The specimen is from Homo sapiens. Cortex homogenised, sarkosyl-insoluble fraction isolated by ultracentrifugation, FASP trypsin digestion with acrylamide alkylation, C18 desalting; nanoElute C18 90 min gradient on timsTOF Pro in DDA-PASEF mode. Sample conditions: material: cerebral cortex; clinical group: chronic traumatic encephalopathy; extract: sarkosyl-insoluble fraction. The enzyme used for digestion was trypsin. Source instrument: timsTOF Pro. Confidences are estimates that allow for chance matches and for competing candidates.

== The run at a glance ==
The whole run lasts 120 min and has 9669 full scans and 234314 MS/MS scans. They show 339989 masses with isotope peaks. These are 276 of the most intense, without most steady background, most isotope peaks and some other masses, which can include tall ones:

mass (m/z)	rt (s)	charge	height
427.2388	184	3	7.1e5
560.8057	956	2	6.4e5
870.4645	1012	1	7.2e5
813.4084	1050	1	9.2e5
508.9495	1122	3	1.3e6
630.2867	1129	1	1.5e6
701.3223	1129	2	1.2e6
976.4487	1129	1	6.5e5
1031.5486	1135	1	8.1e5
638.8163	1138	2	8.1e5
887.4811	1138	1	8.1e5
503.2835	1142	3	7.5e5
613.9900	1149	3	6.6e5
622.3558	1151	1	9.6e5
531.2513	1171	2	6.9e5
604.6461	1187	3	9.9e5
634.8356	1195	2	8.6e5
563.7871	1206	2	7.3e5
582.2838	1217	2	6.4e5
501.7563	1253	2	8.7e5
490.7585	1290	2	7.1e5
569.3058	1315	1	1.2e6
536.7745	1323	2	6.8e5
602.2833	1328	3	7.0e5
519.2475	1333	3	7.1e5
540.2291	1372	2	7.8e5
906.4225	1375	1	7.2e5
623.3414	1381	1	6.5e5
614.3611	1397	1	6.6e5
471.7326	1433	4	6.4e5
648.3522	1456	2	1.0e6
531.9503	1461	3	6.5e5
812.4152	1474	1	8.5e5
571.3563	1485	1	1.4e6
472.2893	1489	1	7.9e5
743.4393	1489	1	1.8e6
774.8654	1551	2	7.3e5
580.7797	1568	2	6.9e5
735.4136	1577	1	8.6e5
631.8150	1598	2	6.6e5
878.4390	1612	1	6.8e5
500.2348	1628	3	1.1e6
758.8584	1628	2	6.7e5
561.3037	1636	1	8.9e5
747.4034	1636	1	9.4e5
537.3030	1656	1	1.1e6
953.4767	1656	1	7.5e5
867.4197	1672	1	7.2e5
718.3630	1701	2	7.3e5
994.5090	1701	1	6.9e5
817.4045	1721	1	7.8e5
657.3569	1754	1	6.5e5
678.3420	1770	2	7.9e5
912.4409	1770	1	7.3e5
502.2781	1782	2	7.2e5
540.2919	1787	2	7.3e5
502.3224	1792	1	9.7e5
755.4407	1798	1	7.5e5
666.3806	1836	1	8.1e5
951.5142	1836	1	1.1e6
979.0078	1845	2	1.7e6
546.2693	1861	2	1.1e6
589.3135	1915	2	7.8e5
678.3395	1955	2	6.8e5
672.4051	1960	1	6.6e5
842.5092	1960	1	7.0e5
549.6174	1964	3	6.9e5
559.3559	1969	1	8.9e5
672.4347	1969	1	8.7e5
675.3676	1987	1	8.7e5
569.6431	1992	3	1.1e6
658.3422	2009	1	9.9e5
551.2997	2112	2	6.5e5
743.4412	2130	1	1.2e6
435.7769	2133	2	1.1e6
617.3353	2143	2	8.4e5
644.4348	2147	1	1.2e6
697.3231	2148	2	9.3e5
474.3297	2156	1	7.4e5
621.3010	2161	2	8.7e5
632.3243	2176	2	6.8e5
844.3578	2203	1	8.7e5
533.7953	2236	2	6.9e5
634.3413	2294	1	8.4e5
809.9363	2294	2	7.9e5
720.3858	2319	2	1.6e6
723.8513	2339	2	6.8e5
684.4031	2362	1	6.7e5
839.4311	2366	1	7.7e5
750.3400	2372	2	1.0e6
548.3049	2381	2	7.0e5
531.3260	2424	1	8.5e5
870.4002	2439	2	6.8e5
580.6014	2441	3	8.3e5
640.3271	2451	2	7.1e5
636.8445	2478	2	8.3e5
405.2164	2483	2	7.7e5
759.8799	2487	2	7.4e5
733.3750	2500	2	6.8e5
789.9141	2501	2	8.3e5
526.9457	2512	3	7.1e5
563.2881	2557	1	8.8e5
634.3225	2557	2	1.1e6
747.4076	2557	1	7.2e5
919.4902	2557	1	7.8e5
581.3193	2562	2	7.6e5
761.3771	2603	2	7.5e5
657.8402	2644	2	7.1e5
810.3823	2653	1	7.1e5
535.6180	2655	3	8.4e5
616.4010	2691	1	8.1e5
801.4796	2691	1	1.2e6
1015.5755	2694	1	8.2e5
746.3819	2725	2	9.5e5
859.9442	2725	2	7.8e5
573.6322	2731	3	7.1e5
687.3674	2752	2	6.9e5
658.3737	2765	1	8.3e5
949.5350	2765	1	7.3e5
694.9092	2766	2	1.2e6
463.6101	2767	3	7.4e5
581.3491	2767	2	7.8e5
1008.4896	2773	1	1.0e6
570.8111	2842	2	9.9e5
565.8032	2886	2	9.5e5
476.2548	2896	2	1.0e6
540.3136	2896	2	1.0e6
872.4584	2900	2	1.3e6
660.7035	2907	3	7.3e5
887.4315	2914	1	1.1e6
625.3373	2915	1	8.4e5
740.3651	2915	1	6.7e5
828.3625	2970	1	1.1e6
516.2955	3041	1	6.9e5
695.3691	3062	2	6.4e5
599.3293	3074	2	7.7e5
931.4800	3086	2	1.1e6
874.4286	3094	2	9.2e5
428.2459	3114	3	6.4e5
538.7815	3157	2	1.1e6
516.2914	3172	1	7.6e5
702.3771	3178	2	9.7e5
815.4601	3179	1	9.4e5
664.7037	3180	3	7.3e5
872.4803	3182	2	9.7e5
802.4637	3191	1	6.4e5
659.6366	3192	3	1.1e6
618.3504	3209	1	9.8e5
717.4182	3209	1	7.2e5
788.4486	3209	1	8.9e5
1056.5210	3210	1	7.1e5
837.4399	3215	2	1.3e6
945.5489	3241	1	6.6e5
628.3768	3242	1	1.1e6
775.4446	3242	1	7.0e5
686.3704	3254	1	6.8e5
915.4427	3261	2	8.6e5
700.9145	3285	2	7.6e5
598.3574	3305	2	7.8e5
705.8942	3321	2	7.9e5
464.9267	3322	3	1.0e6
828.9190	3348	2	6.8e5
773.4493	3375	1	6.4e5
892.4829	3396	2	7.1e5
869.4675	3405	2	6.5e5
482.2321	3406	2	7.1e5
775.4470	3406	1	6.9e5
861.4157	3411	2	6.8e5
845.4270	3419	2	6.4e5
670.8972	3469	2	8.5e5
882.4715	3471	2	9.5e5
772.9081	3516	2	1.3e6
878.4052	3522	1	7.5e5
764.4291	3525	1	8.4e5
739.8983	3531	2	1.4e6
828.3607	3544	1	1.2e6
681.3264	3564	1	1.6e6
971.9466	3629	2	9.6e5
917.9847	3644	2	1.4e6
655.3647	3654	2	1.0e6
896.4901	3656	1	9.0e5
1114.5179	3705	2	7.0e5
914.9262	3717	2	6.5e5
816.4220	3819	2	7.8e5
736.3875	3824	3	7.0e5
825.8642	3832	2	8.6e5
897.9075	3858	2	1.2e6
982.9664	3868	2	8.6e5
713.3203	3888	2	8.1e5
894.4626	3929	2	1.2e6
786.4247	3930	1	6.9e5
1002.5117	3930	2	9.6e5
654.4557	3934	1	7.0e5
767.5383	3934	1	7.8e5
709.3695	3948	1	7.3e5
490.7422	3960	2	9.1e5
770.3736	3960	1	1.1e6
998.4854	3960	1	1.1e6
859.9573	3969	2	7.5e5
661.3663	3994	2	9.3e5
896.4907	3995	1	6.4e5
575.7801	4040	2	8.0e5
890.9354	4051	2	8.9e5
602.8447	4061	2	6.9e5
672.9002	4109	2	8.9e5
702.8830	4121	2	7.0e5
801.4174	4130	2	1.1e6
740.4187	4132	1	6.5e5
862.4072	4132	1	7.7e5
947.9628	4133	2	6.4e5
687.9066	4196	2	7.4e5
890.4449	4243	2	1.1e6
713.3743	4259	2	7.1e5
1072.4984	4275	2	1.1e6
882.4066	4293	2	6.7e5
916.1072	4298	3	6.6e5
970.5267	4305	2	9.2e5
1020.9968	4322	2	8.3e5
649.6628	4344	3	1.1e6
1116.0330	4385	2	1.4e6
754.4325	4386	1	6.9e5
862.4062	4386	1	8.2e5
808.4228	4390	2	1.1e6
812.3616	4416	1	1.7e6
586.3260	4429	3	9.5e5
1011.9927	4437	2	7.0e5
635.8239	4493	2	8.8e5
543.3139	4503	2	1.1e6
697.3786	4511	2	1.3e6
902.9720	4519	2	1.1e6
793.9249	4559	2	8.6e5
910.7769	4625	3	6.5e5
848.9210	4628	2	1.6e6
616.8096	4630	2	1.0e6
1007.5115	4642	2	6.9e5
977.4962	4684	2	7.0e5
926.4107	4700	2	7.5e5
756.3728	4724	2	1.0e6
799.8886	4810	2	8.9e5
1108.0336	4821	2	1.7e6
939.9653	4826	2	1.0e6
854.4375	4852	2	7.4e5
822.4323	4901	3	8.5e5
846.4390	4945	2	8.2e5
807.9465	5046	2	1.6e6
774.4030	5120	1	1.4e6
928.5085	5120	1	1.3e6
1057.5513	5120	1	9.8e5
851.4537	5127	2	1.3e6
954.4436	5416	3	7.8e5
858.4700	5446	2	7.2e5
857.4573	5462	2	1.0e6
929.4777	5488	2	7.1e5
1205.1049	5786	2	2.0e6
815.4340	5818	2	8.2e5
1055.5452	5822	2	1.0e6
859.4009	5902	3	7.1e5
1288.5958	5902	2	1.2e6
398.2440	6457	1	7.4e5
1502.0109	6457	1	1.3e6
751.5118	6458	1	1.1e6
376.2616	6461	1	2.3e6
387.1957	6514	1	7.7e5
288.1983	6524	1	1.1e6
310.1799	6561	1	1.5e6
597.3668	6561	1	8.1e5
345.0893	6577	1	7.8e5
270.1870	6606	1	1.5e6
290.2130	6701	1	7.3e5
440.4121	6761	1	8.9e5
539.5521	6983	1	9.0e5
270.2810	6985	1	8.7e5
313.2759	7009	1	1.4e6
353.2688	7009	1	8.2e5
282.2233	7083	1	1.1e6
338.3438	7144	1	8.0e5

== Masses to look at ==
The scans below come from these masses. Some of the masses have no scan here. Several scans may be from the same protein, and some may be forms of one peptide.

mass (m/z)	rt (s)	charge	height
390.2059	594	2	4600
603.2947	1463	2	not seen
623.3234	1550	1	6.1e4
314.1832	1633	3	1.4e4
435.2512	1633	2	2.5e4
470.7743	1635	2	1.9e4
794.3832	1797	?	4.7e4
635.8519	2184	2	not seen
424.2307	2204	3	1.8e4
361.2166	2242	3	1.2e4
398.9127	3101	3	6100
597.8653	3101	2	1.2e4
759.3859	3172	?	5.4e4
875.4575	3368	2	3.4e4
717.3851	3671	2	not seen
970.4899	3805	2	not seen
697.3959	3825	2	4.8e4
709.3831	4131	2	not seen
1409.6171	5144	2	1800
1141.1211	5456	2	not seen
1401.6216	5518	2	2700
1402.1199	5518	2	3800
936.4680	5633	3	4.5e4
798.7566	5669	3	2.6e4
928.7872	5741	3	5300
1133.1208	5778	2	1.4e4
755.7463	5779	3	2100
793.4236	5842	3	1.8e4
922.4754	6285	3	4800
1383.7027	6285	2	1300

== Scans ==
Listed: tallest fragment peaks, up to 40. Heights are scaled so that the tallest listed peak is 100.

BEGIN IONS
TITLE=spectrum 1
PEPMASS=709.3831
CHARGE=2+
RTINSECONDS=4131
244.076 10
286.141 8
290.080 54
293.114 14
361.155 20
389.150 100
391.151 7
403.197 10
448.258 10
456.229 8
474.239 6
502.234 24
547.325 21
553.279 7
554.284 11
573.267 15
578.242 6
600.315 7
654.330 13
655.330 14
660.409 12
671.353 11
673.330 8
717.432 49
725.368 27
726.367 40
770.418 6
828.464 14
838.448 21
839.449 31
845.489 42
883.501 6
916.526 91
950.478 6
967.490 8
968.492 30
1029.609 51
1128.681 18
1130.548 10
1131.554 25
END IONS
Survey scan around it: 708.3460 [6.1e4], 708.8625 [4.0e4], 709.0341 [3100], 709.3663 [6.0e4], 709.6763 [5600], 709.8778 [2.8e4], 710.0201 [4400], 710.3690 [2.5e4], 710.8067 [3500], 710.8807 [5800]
Identified fragments: {"y4": 448.258, "y5 +V": 547.325, "y6 +I": 660.409, "y7 +G": 717.432, "y8 +Q": 845.489, "y9 +A": 916.526, "y10 +I": 1029.609, "y11 +V": 1128.681, "b2 +C(+71.04)D": 290.080, "b3 +V": 389.150, "b4 +I": 502.234, "b5 +A": 573.267, "y8-NH3": 828.464, "a3": 361.155, "a4": 474.239}
Proposed peptides:
1) C(+71.04)DVIAQGIVMAVK, firm, 99%
From: Succinate--CoA ligase [ADP-forming] subunit beta, mitochondrial (SUCLA2, Q9P2R7)

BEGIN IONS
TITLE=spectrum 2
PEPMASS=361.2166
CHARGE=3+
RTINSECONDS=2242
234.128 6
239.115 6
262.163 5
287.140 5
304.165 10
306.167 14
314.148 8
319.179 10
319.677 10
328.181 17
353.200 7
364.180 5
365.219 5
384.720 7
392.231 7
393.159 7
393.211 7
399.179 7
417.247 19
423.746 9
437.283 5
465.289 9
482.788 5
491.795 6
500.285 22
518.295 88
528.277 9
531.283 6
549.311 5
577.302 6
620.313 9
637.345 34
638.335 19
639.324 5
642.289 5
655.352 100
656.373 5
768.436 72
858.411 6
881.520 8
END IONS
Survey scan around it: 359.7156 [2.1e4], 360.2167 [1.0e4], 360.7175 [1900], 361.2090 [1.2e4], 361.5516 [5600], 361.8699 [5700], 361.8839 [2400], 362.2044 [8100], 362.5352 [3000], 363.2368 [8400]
Identified fragments: {"y2 +ER": 304.165, "y3 +L": 417.247, "y4 +T": 518.295, "y5 +H": 655.352, "y5²⁺": 328.181, "y6 +L": 768.436, "y6²⁺": 384.720, "y7 +L": 881.520, "y8²⁺ +T": 491.795, "y2-NH3": 287.140, "y4-H2O": 500.285, "y5-H2O": 637.345, "y5-NH3": 638.335, "y5-H2O²⁺": 319.179, "y8-H2O²⁺": 482.788, "internal HT": 239.115}
Proposed peptides:
1) VTLLHTLER, firm, 99%
From: Acetyl-CoA acetyltransferase, cytosolic (ACAT2, Q9BWD1)

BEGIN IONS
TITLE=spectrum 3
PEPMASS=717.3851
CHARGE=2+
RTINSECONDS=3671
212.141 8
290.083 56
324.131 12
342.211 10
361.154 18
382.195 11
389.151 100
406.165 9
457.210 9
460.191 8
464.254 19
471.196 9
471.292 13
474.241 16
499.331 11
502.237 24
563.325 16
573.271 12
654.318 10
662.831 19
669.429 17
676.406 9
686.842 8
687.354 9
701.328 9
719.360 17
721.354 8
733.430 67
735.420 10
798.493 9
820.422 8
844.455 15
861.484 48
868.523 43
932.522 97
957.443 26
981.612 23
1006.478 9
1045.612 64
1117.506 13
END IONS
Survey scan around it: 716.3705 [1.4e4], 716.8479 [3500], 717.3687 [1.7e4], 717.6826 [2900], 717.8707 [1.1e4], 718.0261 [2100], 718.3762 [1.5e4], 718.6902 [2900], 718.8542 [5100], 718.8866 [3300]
Compared with scan 1, the neutral mass is about 16.00 Da heavier. The peaks in common include scan 1's b2, b3, b4 and b5. Moved by the same mass: that scan's y4 to 464.254, y5 to 563.325, y6 to 676.406, y7 to 733.430, y8 to 861.484.
Identified fragments: {"y4": 464.254, "y5 +V": 563.325, "y6 +I": 676.406, "y7 +G": 733.430, "y8 +Q": 861.484, "y9 +A": 932.522, "y10 +I": 1045.612, "b2 +C(+71.04)D": 290.083, "b3 +V": 389.151, "b4 +I": 502.237, "b5 +A": 573.271, "b6 +Q": 701.328, "y7-CH4SO": 669.429, "y8-NH3": 844.455, "y9-CH4SO": 868.523, "y10-CH4SO": 981.612, "a3": 361.154, "a4": 474.241}
Proposed peptides:
1) C(+71.04)DVIAQGIVM(+15.99)AVK, firm, 99%
From: Succinate--CoA ligase [ADP-forming] subunit beta, mitochondrial (SUCLA2, Q9P2R7)

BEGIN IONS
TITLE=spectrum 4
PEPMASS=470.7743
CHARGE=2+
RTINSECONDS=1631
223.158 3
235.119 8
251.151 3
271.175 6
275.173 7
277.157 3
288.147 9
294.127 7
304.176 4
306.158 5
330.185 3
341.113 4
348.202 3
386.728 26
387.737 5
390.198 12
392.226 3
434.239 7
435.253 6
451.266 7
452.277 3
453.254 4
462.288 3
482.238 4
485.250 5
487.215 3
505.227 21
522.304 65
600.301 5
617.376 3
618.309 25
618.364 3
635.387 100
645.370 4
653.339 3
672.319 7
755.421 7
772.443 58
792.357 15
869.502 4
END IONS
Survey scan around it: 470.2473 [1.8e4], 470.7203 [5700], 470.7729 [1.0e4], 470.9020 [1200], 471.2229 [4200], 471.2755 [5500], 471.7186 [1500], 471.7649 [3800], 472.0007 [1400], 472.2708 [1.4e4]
Identified fragments: {"y3 +YLR": 451.266, "y4 +A": 522.304, "y5 +L": 635.387, "y6 +H": 772.443, "y6²⁺": 386.728, "y7 +P": 869.502, "y7²⁺": 435.253, "b3 +APH": 306.158, "b6 +LAY": 653.339, "y2-NH3": 271.175, "y3-NH3": 434.239, "y5-NH3": 618.364, "y6-NH3": 755.421, "b3-H2O": 288.147, "internal PH": 235.119, "internal HL": 251.151, "internal PHL": 348.202, "internal HLAY": 485.250}
Proposed peptides:
1) APHLAYLR, firm, 99%
From: Acetyl-CoA acetyltransferase, cytosolic (ACAT2, Q9BWD1)

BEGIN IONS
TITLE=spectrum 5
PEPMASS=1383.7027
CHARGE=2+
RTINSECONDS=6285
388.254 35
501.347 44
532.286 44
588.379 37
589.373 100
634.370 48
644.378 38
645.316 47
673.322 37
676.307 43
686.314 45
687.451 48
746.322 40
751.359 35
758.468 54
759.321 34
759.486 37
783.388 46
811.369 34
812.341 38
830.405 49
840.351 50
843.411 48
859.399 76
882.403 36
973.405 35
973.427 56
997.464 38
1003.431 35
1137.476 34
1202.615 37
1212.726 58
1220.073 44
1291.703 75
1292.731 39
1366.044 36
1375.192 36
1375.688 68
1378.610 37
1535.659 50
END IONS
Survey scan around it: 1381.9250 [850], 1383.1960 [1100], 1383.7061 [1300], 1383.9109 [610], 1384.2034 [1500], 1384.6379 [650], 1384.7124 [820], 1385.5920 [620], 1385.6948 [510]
Identified fragments: {"y5": 501.347, "y6 +S": 588.379, "y7 +V": 687.451, "y8 +A": 758.468, "y13": 1291.703, "b7": 759.321, "b9 +VD": 973.427, "precursor-NH3²⁺": 1375.192, "precursor-NH3²⁺ iso1": 1375.688}
Proposed peptides:
1) AGWSLEDVDIFEIN(+0.98)EAFAAVSAAIVK, fair, 65%
From: Acetyl-CoA acetyltransferase, cytosolic (ACAT2, Q9BWD1), if the peptide is right

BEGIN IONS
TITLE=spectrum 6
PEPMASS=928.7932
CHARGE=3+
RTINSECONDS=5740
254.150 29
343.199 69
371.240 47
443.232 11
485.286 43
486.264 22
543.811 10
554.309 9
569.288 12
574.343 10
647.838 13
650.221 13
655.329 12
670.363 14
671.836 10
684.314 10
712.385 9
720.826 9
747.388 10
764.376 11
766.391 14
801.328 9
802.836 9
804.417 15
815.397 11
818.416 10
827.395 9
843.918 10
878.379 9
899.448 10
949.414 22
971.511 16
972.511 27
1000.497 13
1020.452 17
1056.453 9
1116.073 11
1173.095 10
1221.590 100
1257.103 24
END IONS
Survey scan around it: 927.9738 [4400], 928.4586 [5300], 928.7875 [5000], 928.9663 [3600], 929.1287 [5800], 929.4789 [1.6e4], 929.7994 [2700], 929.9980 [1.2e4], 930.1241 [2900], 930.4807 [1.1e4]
Identified fragments: {"y3 +PVR": 371.240, "y4 +N": 485.286, "y6 +GQ": 670.363, "y8 +GC(+47.98)": 878.379, "y9 +A": 949.414, "y10 +A": 1020.452, "y16²⁺": 843.918, "y23²⁺": 1221.590, "y24²⁺ +A": 1257.103, "b4": 343.199, "b6 +PE": 569.288, "b7 +D": 684.314, "b3-H2O": 254.150}
Proposed peptides:
1) ATVAPEDVSEVIFGHVLAAGC(+47.98)GQNPVR, tentative, 40%
From: Acetyl-CoA acetyltransferase, cytosolic (ACAT2, Q9BWD1), if the peptide is right

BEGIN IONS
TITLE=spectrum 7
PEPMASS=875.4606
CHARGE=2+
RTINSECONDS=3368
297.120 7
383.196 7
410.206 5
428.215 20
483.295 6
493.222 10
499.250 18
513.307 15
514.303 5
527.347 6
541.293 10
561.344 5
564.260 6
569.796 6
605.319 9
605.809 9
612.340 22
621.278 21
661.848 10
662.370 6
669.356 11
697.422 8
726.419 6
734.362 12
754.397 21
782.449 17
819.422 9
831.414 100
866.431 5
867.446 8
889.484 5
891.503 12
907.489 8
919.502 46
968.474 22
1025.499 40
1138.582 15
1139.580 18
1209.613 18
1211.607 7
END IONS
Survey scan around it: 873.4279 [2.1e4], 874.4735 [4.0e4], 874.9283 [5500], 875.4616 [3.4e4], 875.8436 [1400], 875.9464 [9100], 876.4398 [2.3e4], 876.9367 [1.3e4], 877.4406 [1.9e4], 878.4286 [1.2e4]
Identified fragments: {"y4": 493.222, "y5 +A": 564.260, "y6 +G": 621.278, "y7 +L": 734.362, "y8 +P": 831.414, "y9 +H": 968.474, "y10 +G": 1025.499, "y11 +L": 1138.582, "y11²⁺": 569.796, "y12 +A": 1209.613, "y12²⁺": 605.319, "y13²⁺ +I": 661.848, "y16²⁺ +GGA": 754.397, "b5": 428.215, "b6 +I": 541.293, "b7 +A": 612.340, "b9 +LG": 782.449, "b10 +H": 919.502, "b5-H2O": 410.206, "a6": 513.307, "a10": 891.503, "y11 iso1": 1139.580}
Proposed peptides:
1) IEGGAIALGHPLGASGC(+71.04)R, firm, 99%
From: Acetyl-CoA acetyltransferase, cytosolic (ACAT2, Q9BWD1)

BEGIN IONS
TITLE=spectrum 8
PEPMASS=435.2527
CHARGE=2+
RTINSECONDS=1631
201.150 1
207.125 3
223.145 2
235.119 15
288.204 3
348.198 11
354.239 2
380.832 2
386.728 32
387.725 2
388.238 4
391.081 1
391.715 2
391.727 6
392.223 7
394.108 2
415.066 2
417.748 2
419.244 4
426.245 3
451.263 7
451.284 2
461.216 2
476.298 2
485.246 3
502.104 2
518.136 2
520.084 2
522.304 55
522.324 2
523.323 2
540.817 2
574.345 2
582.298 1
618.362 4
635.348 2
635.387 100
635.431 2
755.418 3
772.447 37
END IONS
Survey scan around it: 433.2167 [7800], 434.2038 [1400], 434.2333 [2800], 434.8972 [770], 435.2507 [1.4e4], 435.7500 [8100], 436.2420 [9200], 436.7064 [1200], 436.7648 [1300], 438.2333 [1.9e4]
Compared with scan 4, the neutral mass is about 71.04 Da lighter. The two peak together, so the shorter may have broken off the longer in the ion source. Recurring here: that scan's y3, y4, y5, y6 and y6²⁺. Shifted by that mass: scan 4's b3 to 235.119 (b2 here), b6 to 582.298 (b5 here).
Identified fragments: {"y2 +LR": 288.204, "y3 +Y": 451.263, "y4 +A": 522.304, "y5 +L": 635.387, "y6 +H": 772.447, "y6²⁺": 386.728, "b2 +PH": 235.119, "b3 +L": 348.198, "b4 +A": 419.244, "b5 +Y": 582.298, "y5-NH3": 618.362, "y6-NH3": 755.418, "a2": 207.125, "precursor-H2O²⁺": 426.245}
Proposed peptides:
1) PHLAYLR, firm, 99%
From: Acetyl-CoA acetyltransferase, cytosolic (ACAT2, Q9BWD1)

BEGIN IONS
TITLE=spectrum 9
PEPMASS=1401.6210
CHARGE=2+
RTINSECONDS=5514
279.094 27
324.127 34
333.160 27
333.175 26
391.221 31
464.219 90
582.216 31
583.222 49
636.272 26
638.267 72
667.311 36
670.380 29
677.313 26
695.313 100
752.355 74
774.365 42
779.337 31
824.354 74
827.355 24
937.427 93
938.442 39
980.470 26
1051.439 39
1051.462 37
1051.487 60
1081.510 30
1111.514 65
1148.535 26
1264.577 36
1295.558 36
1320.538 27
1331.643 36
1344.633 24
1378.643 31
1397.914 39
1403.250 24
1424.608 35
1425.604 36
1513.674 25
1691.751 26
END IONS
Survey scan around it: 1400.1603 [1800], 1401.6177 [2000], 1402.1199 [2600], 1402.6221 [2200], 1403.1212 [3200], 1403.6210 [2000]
Identified fragments: {"y3 +DAK": 333.175, "y4 +M": 464.219, "y5 +C(+71.04)": 638.267, "y12": 1295.558, "y13 +E": 1424.608, "b2 +YD": 279.094, "b5 +ATM": 582.216, "b6 +I": 695.313, "b7 +E": 824.354, "b8 +I": 937.427, "b9 +N": 1051.487, "b10 +P": 1148.535, "b12 +MV": 1378.643, "b15-H2O": 1691.751, "a6": 667.311, "y13 iso1": 1425.604}
Proposed peptides:
1) YDATMIEINPMVEDSDGAVLC(+71.04)MDAK, firm, 99%
From: Succinate--CoA ligase [ADP-forming] subunit beta, mitochondrial (SUCLA2, Q9P2R7)

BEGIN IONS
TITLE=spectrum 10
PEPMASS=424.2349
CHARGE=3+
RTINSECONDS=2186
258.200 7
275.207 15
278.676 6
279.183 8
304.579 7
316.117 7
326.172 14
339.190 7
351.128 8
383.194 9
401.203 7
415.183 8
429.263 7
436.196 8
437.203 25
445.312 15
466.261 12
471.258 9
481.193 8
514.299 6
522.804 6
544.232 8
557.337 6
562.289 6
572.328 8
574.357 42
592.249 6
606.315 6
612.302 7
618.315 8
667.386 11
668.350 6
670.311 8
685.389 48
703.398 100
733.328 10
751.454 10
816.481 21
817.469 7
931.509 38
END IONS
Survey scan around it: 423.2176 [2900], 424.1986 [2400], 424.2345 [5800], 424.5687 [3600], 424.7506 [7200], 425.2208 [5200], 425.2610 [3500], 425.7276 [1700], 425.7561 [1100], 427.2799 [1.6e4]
Identified fragments: {"y2 +KK": 275.207, "y4 +GI": 445.312, "y5 +E": 574.357, "y6 +E": 703.398, "y7 +I": 816.481, "y8 +D": 931.509, "y8²⁺": 466.261, "y9²⁺ +I": 522.804, "y5-H2O²⁺": 278.676, "y6-H2O": 685.389, "b4-H2O": 437.203, "internal PID": 326.172}
Proposed peptides:
1) EPIDIEEGIKK, firm, 99%
From: Succinate--CoA ligase [ADP-forming] subunit beta, mitochondrial (SUCLA2, Q9P2R7)

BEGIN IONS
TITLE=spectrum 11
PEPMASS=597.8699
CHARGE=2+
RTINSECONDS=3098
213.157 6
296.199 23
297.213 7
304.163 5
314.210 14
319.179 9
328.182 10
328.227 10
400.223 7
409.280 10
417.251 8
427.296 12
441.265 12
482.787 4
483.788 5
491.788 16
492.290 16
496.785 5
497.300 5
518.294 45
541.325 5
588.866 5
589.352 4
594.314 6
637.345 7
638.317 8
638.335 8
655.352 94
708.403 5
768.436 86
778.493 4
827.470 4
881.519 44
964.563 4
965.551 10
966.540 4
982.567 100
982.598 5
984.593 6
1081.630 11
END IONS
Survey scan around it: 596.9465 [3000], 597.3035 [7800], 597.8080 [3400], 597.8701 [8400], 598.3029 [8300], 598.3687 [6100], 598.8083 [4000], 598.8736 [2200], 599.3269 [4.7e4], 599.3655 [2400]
Compared with scan 2, the neutral mass is about 113.10 Da heavier. The peaks in common include scan 2's y2, y3, y4, y5, y5²⁺, y6, y7 and y8²⁺. Shifted by that mass, divided by the ion's charge: that scan's y6²⁺ to 441.265 (y7²⁺ here).
Identified fragments: {"y2 +ER": 304.163, "y3 +L": 417.251, "y4 +T": 518.294, "y5 +H": 655.352, "y5²⁺": 328.182, "y6 +L": 768.436, "y7 +L": 881.519, "y7²⁺": 441.265, "y8 +T": 982.567, "y8²⁺": 491.788, "y9 +V": 1081.630, "y9²⁺": 541.325, "b2 +LV": 213.157, "b3 +T": 314.210, "b4 +L": 427.296, "b7 +LHT": 778.493, "y3-NH3": 400.223, "y5-H2O": 637.345, "y5-NH3": 638.317, "y5-H2O²⁺": 319.179, "y8-H2O": 964.563, "y8-NH3": 965.551, "y8-H2O²⁺": 482.787, "b3-H2O": 296.199, "b4-H2O": 409.280, "precursor-H2O²⁺": 588.866, "precursor-NH3²⁺": 589.352, "y8²⁺ iso1": 492.290}
Proposed peptides:
1) LVTLLHTLER, firm, 99%
From: Acetyl-CoA acetyltransferase, cytosolic (ACAT2, Q9BWD1)

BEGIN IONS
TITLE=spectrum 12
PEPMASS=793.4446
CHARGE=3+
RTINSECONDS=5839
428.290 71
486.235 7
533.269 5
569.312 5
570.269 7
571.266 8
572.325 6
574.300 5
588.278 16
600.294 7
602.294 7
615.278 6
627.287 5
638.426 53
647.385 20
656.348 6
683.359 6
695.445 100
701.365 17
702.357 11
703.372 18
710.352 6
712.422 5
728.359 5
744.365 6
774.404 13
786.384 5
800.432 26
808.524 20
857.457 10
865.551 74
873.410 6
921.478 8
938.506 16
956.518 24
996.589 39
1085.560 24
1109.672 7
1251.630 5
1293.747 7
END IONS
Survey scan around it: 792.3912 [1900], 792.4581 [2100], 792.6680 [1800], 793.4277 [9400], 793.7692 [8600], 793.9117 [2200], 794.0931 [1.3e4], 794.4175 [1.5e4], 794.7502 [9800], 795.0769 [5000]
Identified fragments: {"y4": 428.290, "y6 +PI": 638.426, "y7 +G": 695.445, "y8 +I": 808.524, "y9 +G": 865.551, "y10 +M": 996.589, "y11 +I": 1109.672, "y13 +PS": 1293.747, "y13²⁺": 647.385, "b6": 701.365, "b7 +V": 800.432, "b8 +G": 857.457, "b9 +V": 956.518, "b10 +E": 1085.560, "b6-H2O": 683.359, "b9-H2O": 938.506, "b12-H2O": 1251.630, "internal PSIMG": 486.235}
Proposed peptides:
1) IVSWSQVGVEPSIMGIGPIPAIK, firm, 99%
From: Acetyl-CoA acetyltransferase, cytosolic (ACAT2, Q9BWD1)

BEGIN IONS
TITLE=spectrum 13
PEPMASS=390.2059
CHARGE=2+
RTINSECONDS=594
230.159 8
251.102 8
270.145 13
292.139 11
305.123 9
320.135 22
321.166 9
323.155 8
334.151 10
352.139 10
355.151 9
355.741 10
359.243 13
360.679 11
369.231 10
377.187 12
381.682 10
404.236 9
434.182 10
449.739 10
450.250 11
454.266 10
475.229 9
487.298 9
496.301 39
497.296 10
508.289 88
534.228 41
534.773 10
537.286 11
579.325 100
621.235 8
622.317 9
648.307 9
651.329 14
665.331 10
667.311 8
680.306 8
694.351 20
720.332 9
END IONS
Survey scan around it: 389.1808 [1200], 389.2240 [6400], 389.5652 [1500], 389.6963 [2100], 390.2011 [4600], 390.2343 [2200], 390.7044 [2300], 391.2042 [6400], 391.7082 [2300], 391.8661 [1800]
Identified fragments: -
Proposed peptides: not identified

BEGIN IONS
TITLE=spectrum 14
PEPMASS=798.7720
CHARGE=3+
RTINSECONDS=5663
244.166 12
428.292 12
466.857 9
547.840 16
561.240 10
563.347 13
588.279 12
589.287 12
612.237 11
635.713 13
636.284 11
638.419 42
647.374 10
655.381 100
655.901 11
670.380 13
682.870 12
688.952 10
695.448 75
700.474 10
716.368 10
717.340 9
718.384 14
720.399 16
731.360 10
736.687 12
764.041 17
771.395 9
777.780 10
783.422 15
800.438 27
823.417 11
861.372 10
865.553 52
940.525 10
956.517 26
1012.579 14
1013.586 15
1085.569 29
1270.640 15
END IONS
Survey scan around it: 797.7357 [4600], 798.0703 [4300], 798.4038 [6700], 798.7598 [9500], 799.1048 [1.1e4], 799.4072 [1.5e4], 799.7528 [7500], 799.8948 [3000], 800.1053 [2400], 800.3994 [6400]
Against scan 12, this peptide measures about 15.98 Da heavier. The peaks in common include scan 12's b7, b9, b10, y4, y6, y7 and y9. Moved by the same mass, divided by the ion's charge: that scan's y10 to 1012.579, y13²⁺ to 655.381.
Identified fragments: {"y4": 428.292, "y6 +PI": 638.419, "y7 +G": 695.448, "y9 +GI": 865.553, "y10 +M(+15.99)": 1012.579, "y11²⁺ +I": 563.347, "y13²⁺ +PS": 655.381, "b7": 800.438, "b9 +GV": 956.517, "b10 +E": 1085.569, "y10 iso1": 1013.586}
Proposed peptides:
1) IVSWSQVGVEPSIM(+15.99)GIGPIPAIK, good, 90%
From: Acetyl-CoA acetyltransferase, cytosolic (ACAT2, Q9BWD1)

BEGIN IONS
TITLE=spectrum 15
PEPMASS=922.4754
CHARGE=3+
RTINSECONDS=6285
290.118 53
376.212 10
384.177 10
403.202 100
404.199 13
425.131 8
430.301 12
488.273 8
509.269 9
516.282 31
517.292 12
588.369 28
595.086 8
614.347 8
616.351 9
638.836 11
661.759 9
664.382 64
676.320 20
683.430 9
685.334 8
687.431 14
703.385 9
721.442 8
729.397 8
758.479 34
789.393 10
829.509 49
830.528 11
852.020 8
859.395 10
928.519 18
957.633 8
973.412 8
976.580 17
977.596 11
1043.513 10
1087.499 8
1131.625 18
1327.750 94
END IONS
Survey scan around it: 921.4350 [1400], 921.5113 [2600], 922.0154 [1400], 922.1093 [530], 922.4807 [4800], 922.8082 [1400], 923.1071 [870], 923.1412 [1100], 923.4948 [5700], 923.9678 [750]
Identified fragments: {"y4": 430.301, "y6 +SA": 588.369, "y7 +V": 687.431, "y8 +A": 758.479, "y9 +A": 829.509, "y10 +F": 976.580, "b9": 973.412}
Proposed peptides:
1) AGWSLEDVDIFEINEAFAAVSAAIVK, good, 90%
From: Acetyl-CoA acetyltransferase, cytosolic (ACAT2, Q9BWD1)

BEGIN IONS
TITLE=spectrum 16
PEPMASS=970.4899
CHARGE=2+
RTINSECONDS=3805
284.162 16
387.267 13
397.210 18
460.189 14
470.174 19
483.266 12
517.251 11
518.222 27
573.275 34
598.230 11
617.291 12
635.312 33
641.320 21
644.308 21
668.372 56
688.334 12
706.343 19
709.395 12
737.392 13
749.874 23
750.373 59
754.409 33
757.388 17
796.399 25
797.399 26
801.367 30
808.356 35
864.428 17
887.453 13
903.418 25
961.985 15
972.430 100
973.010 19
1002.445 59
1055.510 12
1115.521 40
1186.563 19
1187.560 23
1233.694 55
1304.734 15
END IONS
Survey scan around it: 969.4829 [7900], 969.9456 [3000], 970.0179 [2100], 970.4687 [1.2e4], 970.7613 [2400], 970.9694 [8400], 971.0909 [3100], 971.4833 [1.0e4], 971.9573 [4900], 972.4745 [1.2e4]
Identified fragments: {"y4": 470.174, "y6 +GA": 598.230, "y8 +PL": 808.356, "y10 +GH": 1002.445, "y11 +L": 1115.521, "y12 +A": 1186.563, "b7": 641.320, "b8 +I": 754.409, "b8-NH3": 737.392, "precursor-NH3²⁺": 961.985, "y12 iso1": 1187.560}
Proposed peptides:
1) VNIEGGAIALGHPLGASGC(+47.98)R, speculative, 35%
From: Acetyl-CoA acetyltransferase, cytosolic (ACAT2, Q9BWD1), if the peptide is right

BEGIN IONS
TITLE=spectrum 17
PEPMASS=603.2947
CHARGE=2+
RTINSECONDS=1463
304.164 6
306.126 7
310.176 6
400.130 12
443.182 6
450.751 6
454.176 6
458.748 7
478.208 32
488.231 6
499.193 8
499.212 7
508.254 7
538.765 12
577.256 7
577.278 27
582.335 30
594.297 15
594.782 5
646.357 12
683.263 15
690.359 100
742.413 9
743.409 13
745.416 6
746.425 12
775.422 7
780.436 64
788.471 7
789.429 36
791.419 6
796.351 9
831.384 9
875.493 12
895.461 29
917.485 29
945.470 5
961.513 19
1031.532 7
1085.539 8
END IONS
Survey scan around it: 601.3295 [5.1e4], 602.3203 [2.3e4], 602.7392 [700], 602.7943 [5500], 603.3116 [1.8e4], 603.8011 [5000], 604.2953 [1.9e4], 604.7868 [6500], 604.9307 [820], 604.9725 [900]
Identified fragments: {"y2 +ER": 304.164, "y3 +C(+71.04)": 478.208, "y4 +V": 577.278, "y5 +L": 690.359, "y6 +V": 789.429, "y7 +Q": 917.485, "y8 +N": 1031.532, "b3-NH3": 400.130, "b4-NH3": 499.193, "precursor-NH3²⁺": 594.782}
Proposed peptides:
1) C(+71.04)NQVLVC(+71.04)ER, firm, 99%
From: Succinate--CoA ligase [ADP-forming] subunit beta, mitochondrial (SUCLA2, Q9P2R7)

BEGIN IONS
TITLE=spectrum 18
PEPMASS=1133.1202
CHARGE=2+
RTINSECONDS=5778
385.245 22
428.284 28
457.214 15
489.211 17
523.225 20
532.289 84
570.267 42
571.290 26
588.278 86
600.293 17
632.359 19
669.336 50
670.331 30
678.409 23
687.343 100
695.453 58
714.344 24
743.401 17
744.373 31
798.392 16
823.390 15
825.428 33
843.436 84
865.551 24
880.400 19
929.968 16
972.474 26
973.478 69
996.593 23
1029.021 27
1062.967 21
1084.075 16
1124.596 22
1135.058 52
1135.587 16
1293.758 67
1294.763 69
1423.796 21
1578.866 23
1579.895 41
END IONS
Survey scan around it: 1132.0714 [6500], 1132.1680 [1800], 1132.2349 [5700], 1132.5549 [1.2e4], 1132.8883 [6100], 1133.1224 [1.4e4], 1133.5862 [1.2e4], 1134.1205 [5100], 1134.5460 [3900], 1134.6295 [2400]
Against scan 12, the neutral mass is about 113.09 Da lighter. Shared peaks include scan 12's y4, y7, y9, y10 and y13. Shifted by that mass: scan 12's b6 to 588.278 (b5 here), b7 to 687.343 (b6 here), b8 to 744.373 (b7 here), b9 to 843.436 (b8 here), b10 to 972.474 (b9 here).
Identified fragments: {"y4": 428.284, "y7 +GPI": 695.453, "y9 +GI": 865.551, "y10 +M": 996.593, "y13 +PSI": 1293.758, "y16 +GVE": 1578.866, "b5": 588.278, "b6 +V": 687.343, "b7 +G": 744.373, "b8 +V": 843.436, "b9 +E": 972.474, "y7-NH3": 678.409, "b5-H2O": 570.267, "b6-H2O": 669.336, "b6-NH3": 670.331, "b8-H2O": 825.428, "precursor-NH3²⁺": 1124.596, "internal SWSQ": 489.211, "y13 iso1": 1294.763}
Proposed peptides:
1) VSWSQVGVEPSIMGIGPIPAIK, good, 90%
From: Acetyl-CoA acetyltransferase, cytosolic (ACAT2, Q9BWD1)

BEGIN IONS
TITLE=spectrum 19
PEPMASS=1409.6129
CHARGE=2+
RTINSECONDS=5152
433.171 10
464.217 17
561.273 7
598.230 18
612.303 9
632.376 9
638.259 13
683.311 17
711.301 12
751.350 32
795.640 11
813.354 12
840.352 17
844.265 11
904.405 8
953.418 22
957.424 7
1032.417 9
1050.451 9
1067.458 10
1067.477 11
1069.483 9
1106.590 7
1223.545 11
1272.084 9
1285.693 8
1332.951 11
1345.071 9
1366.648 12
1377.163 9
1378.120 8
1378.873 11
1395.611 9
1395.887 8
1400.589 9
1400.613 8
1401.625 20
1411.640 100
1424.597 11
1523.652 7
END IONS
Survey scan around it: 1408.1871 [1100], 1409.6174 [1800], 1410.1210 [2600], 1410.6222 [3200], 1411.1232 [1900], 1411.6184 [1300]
Against scan 9, this peptide measures about 15.98 Da heavier. Shared peaks include scan 9's y4, y5 and y13. Shifted by that mass: that scan's b6 to 711.301, b7 to 840.352, b8 to 953.418, b9 to 1067.477.
Identified fragments: {"y4": 464.217, "y5 +C(+71.04)": 638.259, "y6 +L": 751.350, "y13": 1424.597, "b5": 598.230, "b6 +I": 711.301, "b7 +E": 840.352, "b8 +I": 953.418, "b9 +N": 1067.477, "b13": 1523.652, "b4-H2O": 433.171, "b9-NH3": 1050.451, "a6": 683.311, "precursor-H2O²⁺": 1400.613}
Proposed peptides:
1) YDATM(+15.99)IEINPMVEDSDGAVLC(+71.04)MDAK, good, 90%
From: Succinate--CoA ligase [ADP-forming] subunit beta, mitochondrial (SUCLA2, Q9P2R7)

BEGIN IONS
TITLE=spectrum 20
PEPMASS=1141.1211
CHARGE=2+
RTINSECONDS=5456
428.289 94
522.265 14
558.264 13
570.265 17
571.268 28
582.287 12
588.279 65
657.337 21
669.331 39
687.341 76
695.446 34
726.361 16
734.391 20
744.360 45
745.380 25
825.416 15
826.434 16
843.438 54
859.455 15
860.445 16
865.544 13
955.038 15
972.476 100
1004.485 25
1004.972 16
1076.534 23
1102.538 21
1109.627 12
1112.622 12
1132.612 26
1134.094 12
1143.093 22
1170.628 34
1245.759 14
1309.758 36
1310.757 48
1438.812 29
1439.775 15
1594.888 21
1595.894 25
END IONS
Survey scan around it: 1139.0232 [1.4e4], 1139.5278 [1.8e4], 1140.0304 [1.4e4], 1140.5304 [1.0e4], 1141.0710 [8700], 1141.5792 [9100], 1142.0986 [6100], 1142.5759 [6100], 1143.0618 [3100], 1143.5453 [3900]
Compared with scan 18, the neutral mass is about 16.00 Da heavier. Recurring here: that scan's b5, b6, b7, b8, b9, y4, y7 and y9. Moved by the same mass: that scan's y13 to 1309.758, y16 to 1594.888.
Identified fragments: {"y4": 428.289, "y7 +GPI": 695.446, "y9 +GI": 865.544, "y13": 1309.758, "y14 +E": 1438.812, "y16 +GV": 1594.888, "y19²⁺ +SQV": 955.038, "b5": 588.279, "b6 +V": 687.341, "b7 +G": 744.360, "b8 +V": 843.438, "b9 +E": 972.476, "y13-CH4SO": 1245.759, "b5-H2O": 570.265, "b6-H2O": 669.331, "b7-H2O": 726.361, "b8-H2O": 825.416, "precursor-NH3²⁺": 1132.612, "y13 iso1": 1310.757, "y16 iso1": 1595.894}
Proposed peptides:
1) VSWSQVGVEPSIM(+15.99)GIGPIPAIK, good, 85%
From: Acetyl-CoA acetyltransferase, cytosolic (ACAT2, Q9BWD1)

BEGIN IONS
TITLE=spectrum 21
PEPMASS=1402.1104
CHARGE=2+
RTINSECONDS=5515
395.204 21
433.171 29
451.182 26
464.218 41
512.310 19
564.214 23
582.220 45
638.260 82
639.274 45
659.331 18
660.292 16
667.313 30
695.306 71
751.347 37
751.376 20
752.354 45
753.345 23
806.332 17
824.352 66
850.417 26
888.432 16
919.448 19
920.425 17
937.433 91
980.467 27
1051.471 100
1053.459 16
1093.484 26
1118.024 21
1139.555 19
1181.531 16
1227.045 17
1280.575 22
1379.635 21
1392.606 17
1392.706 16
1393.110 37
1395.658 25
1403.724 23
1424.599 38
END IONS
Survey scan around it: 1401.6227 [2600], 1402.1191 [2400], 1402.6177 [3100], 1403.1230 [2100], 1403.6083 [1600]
Identified fragments: {"y4": 464.218, "y5 +C(+71.04)": 638.260, "y6 +L": 751.347, "y7 +V": 850.417, "y10 +DGA": 1093.484, "y13 +EDS": 1424.599, "y22²⁺": 1227.045, "b4": 451.182, "b5 +M": 582.220, "b6 +I": 695.306, "b7 +E": 824.352, "b8 +I": 937.433, "b9 +N": 1051.471, "y12-H2O²⁺": 639.274, "y14-H2O²⁺": 753.345, "b4-H2O": 433.171, "b5-H2O": 564.214, "b7-H2O": 806.332, "a6": 667.313, "precursor-H2O²⁺": 1392.606, "precursor-NH3²⁺": 1393.110, "y6 iso1": 752.354}
Proposed peptides:
1) YDATMIEINPMVEDSDGAVLC(+71.04)MDAK via the M+1 peak, tentative, 55%
2) YDATMIEIN(+0.98)PMVEDSDGAVLC(+71.04)MDAK, speculative, 10%
From: Succinate--CoA ligase [ADP-forming] subunit beta, mitochondrial (SUCLA2, Q9P2R7), if the peptide is right

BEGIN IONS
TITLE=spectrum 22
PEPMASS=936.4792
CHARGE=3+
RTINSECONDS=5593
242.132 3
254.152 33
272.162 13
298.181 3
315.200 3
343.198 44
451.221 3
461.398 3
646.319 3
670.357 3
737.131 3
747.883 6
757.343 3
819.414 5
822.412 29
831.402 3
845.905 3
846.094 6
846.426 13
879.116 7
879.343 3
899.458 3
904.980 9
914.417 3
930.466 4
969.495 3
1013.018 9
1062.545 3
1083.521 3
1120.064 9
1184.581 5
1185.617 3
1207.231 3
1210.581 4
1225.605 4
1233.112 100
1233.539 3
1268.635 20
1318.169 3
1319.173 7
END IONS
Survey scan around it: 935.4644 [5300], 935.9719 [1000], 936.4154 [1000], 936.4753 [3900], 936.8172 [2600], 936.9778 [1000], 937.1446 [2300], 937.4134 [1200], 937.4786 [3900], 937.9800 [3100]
Identified fragments: {"y6": 670.357, "y8²⁺ +GC(+71.04)": 451.221, "y17²⁺": 904.980, "y18²⁺ +E": 969.495, "y19²⁺ +S": 1013.018, "y20²⁺ +V": 1062.545, "y21²⁺ +D": 1120.064, "y22²⁺ +E": 1184.581, "y23²⁺ +P": 1233.112, "y24²⁺ +A": 1268.635, "y24³⁺": 846.094, "y25²⁺ +V": 1318.169, "y25³⁺": 879.116, "b3 +ATV": 272.162, "b4 +A": 343.198, "b3-H2O": 254.152, "b24-NH3²⁺": 1210.581, "a4": 315.200, "precursor-H2O³⁺": 930.466, "y24³⁺ iso1": 846.426}
Proposed peptides:
1) ATVAPEDVSEVIFGHVLAAGC(+71.04)GQNPVR, good, 90%
From: Acetyl-CoA acetyltransferase, cytosolic (ACAT2, Q9BWD1)

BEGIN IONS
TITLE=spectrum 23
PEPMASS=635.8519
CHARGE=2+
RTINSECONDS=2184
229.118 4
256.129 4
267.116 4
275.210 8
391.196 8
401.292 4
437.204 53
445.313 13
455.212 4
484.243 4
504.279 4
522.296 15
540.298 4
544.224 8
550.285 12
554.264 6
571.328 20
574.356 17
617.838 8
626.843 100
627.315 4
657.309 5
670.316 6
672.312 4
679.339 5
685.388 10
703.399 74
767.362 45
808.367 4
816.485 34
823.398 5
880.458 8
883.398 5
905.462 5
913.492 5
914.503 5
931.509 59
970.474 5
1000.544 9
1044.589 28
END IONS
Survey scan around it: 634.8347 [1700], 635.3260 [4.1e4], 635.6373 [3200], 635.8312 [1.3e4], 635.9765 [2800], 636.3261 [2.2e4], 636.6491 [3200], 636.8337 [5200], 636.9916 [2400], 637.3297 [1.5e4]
Same neutral mass as scan 10, in a different charge state and at about the same time. Shared peaks include scan 10's y2, y4, y5, y6, y7 and y8.
Identified fragments: {"y2 +KK": 275.210, "y4 +GI": 445.313, "y5 +E": 574.356, "y6 +E": 703.399, "y7 +I": 816.485, "y8 +D": 931.509, "y9 +I": 1044.589, "y10²⁺ +P": 571.328, "b4": 455.212, "b8": 883.398, "y6-H2O": 685.388, "y8-H2O": 913.492, "b4-H2O": 437.204, "b5-H2O": 550.285, "b6-H2O": 679.339, "b7-H2O": 808.367, "precursor-H2O²⁺": 626.843, "internal ID": 229.118}
Proposed peptides:
1) EPIDIEEGIKK, firm, 99%
From: Succinate--CoA ligase [ADP-forming] subunit beta, mitochondrial (SUCLA2, Q9P2R7)

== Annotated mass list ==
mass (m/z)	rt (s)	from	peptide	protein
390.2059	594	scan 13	no label	-
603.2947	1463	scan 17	C(+71.04)NQVLVC(+71.04)ER	SUCLA2
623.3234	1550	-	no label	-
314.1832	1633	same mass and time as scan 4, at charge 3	APHLAYLR	ACAT2
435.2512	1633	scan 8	PHLAYLR	ACAT2
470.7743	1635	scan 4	APHLAYLR	ACAT2
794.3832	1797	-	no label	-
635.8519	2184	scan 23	EPIDIEEGIKK	SUCLA2
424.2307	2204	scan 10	EPIDIEEGIKK	SUCLA2
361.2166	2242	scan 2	VTLLHTLER	ACAT2
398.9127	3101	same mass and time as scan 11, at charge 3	LVTLLHTLER	ACAT2
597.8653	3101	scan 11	LVTLLHTLER	ACAT2
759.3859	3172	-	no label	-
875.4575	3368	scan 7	IEGGAIALGHPLGASGC(+71.04)R	ACAT2
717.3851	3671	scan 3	C(+71.04)DVIAQGIVM(+15.99)AVK	SUCLA2
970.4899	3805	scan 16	VNIEGGAIALGHPLGASGC(+47.98)R (only a guess)	ACAT2, if the peptide is right
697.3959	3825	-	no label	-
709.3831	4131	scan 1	C(+71.04)DVIAQGIVMAVK	SUCLA2
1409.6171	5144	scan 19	YDATM(+15.99)IEINPMVEDSDGAVLC(+71.04)MDAK	SUCLA2
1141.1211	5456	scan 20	VSWSQVGVEPSIM(+15.99)GIGPIPAIK	ACAT2
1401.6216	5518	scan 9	YDATMIEINPMVEDSDGAVLC(+71.04)MDAK	SUCLA2
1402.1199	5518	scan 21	YDATMIEINPMVEDSDGAVLC(+71.04)MDAK via the M+1 peak (uncertain)	SUCLA2, if the peptide is right
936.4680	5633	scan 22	ATVAPEDVSEVIFGHVLAAGC(+71.04)GQNPVR	ACAT2
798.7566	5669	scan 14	IVSWSQVGVEPSIM(+15.99)GIGPIPAIK	ACAT2
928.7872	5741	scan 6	ATVAPEDVSEVIFGHVLAAGC(+47.98)GQNPVR (only a guess)	ACAT2, if the peptide is right
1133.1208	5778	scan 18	VSWSQVGVEPSIMGIGPIPAIK	ACAT2
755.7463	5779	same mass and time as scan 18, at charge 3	VSWSQVGVEPSIMGIGPIPAIK	ACAT2
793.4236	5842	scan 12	IVSWSQVGVEPSIMGIGPIPAIK	ACAT2
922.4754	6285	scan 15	AGWSLEDVDIFEINEAFAAVSAAIVK	ACAT2
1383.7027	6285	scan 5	AGWSLEDVDIFEIN(+0.98)EAFAAVSAAIVK (uncertain)	ACAT2, if the peptide is right

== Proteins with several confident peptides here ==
- Scans 1, 3, 9, 10, 17, 19 and 23: 4 peptides of Succinate--CoA ligase [ADP-forming] subunit beta, mitochondrial (SUCLA2, Q9P2R7). These scans cover residues 152-160, 206-216, 250-274 and 384-396 of its 463 residues. Scan 21 may belong here too.
- Scans 2, 4, 7, 8, 11, 12, 14, 15, 18, 20 and 22: 9 peptides of Acetyl-CoA acetyltransferase, cytosolic (ACAT2, Q9BWD1). These scans cover residues 45-71, 125-132, 280-302, 308-333, 344-361 and 363-372 of its 397 residues. Scans 5, 6 and 16 may belong here too.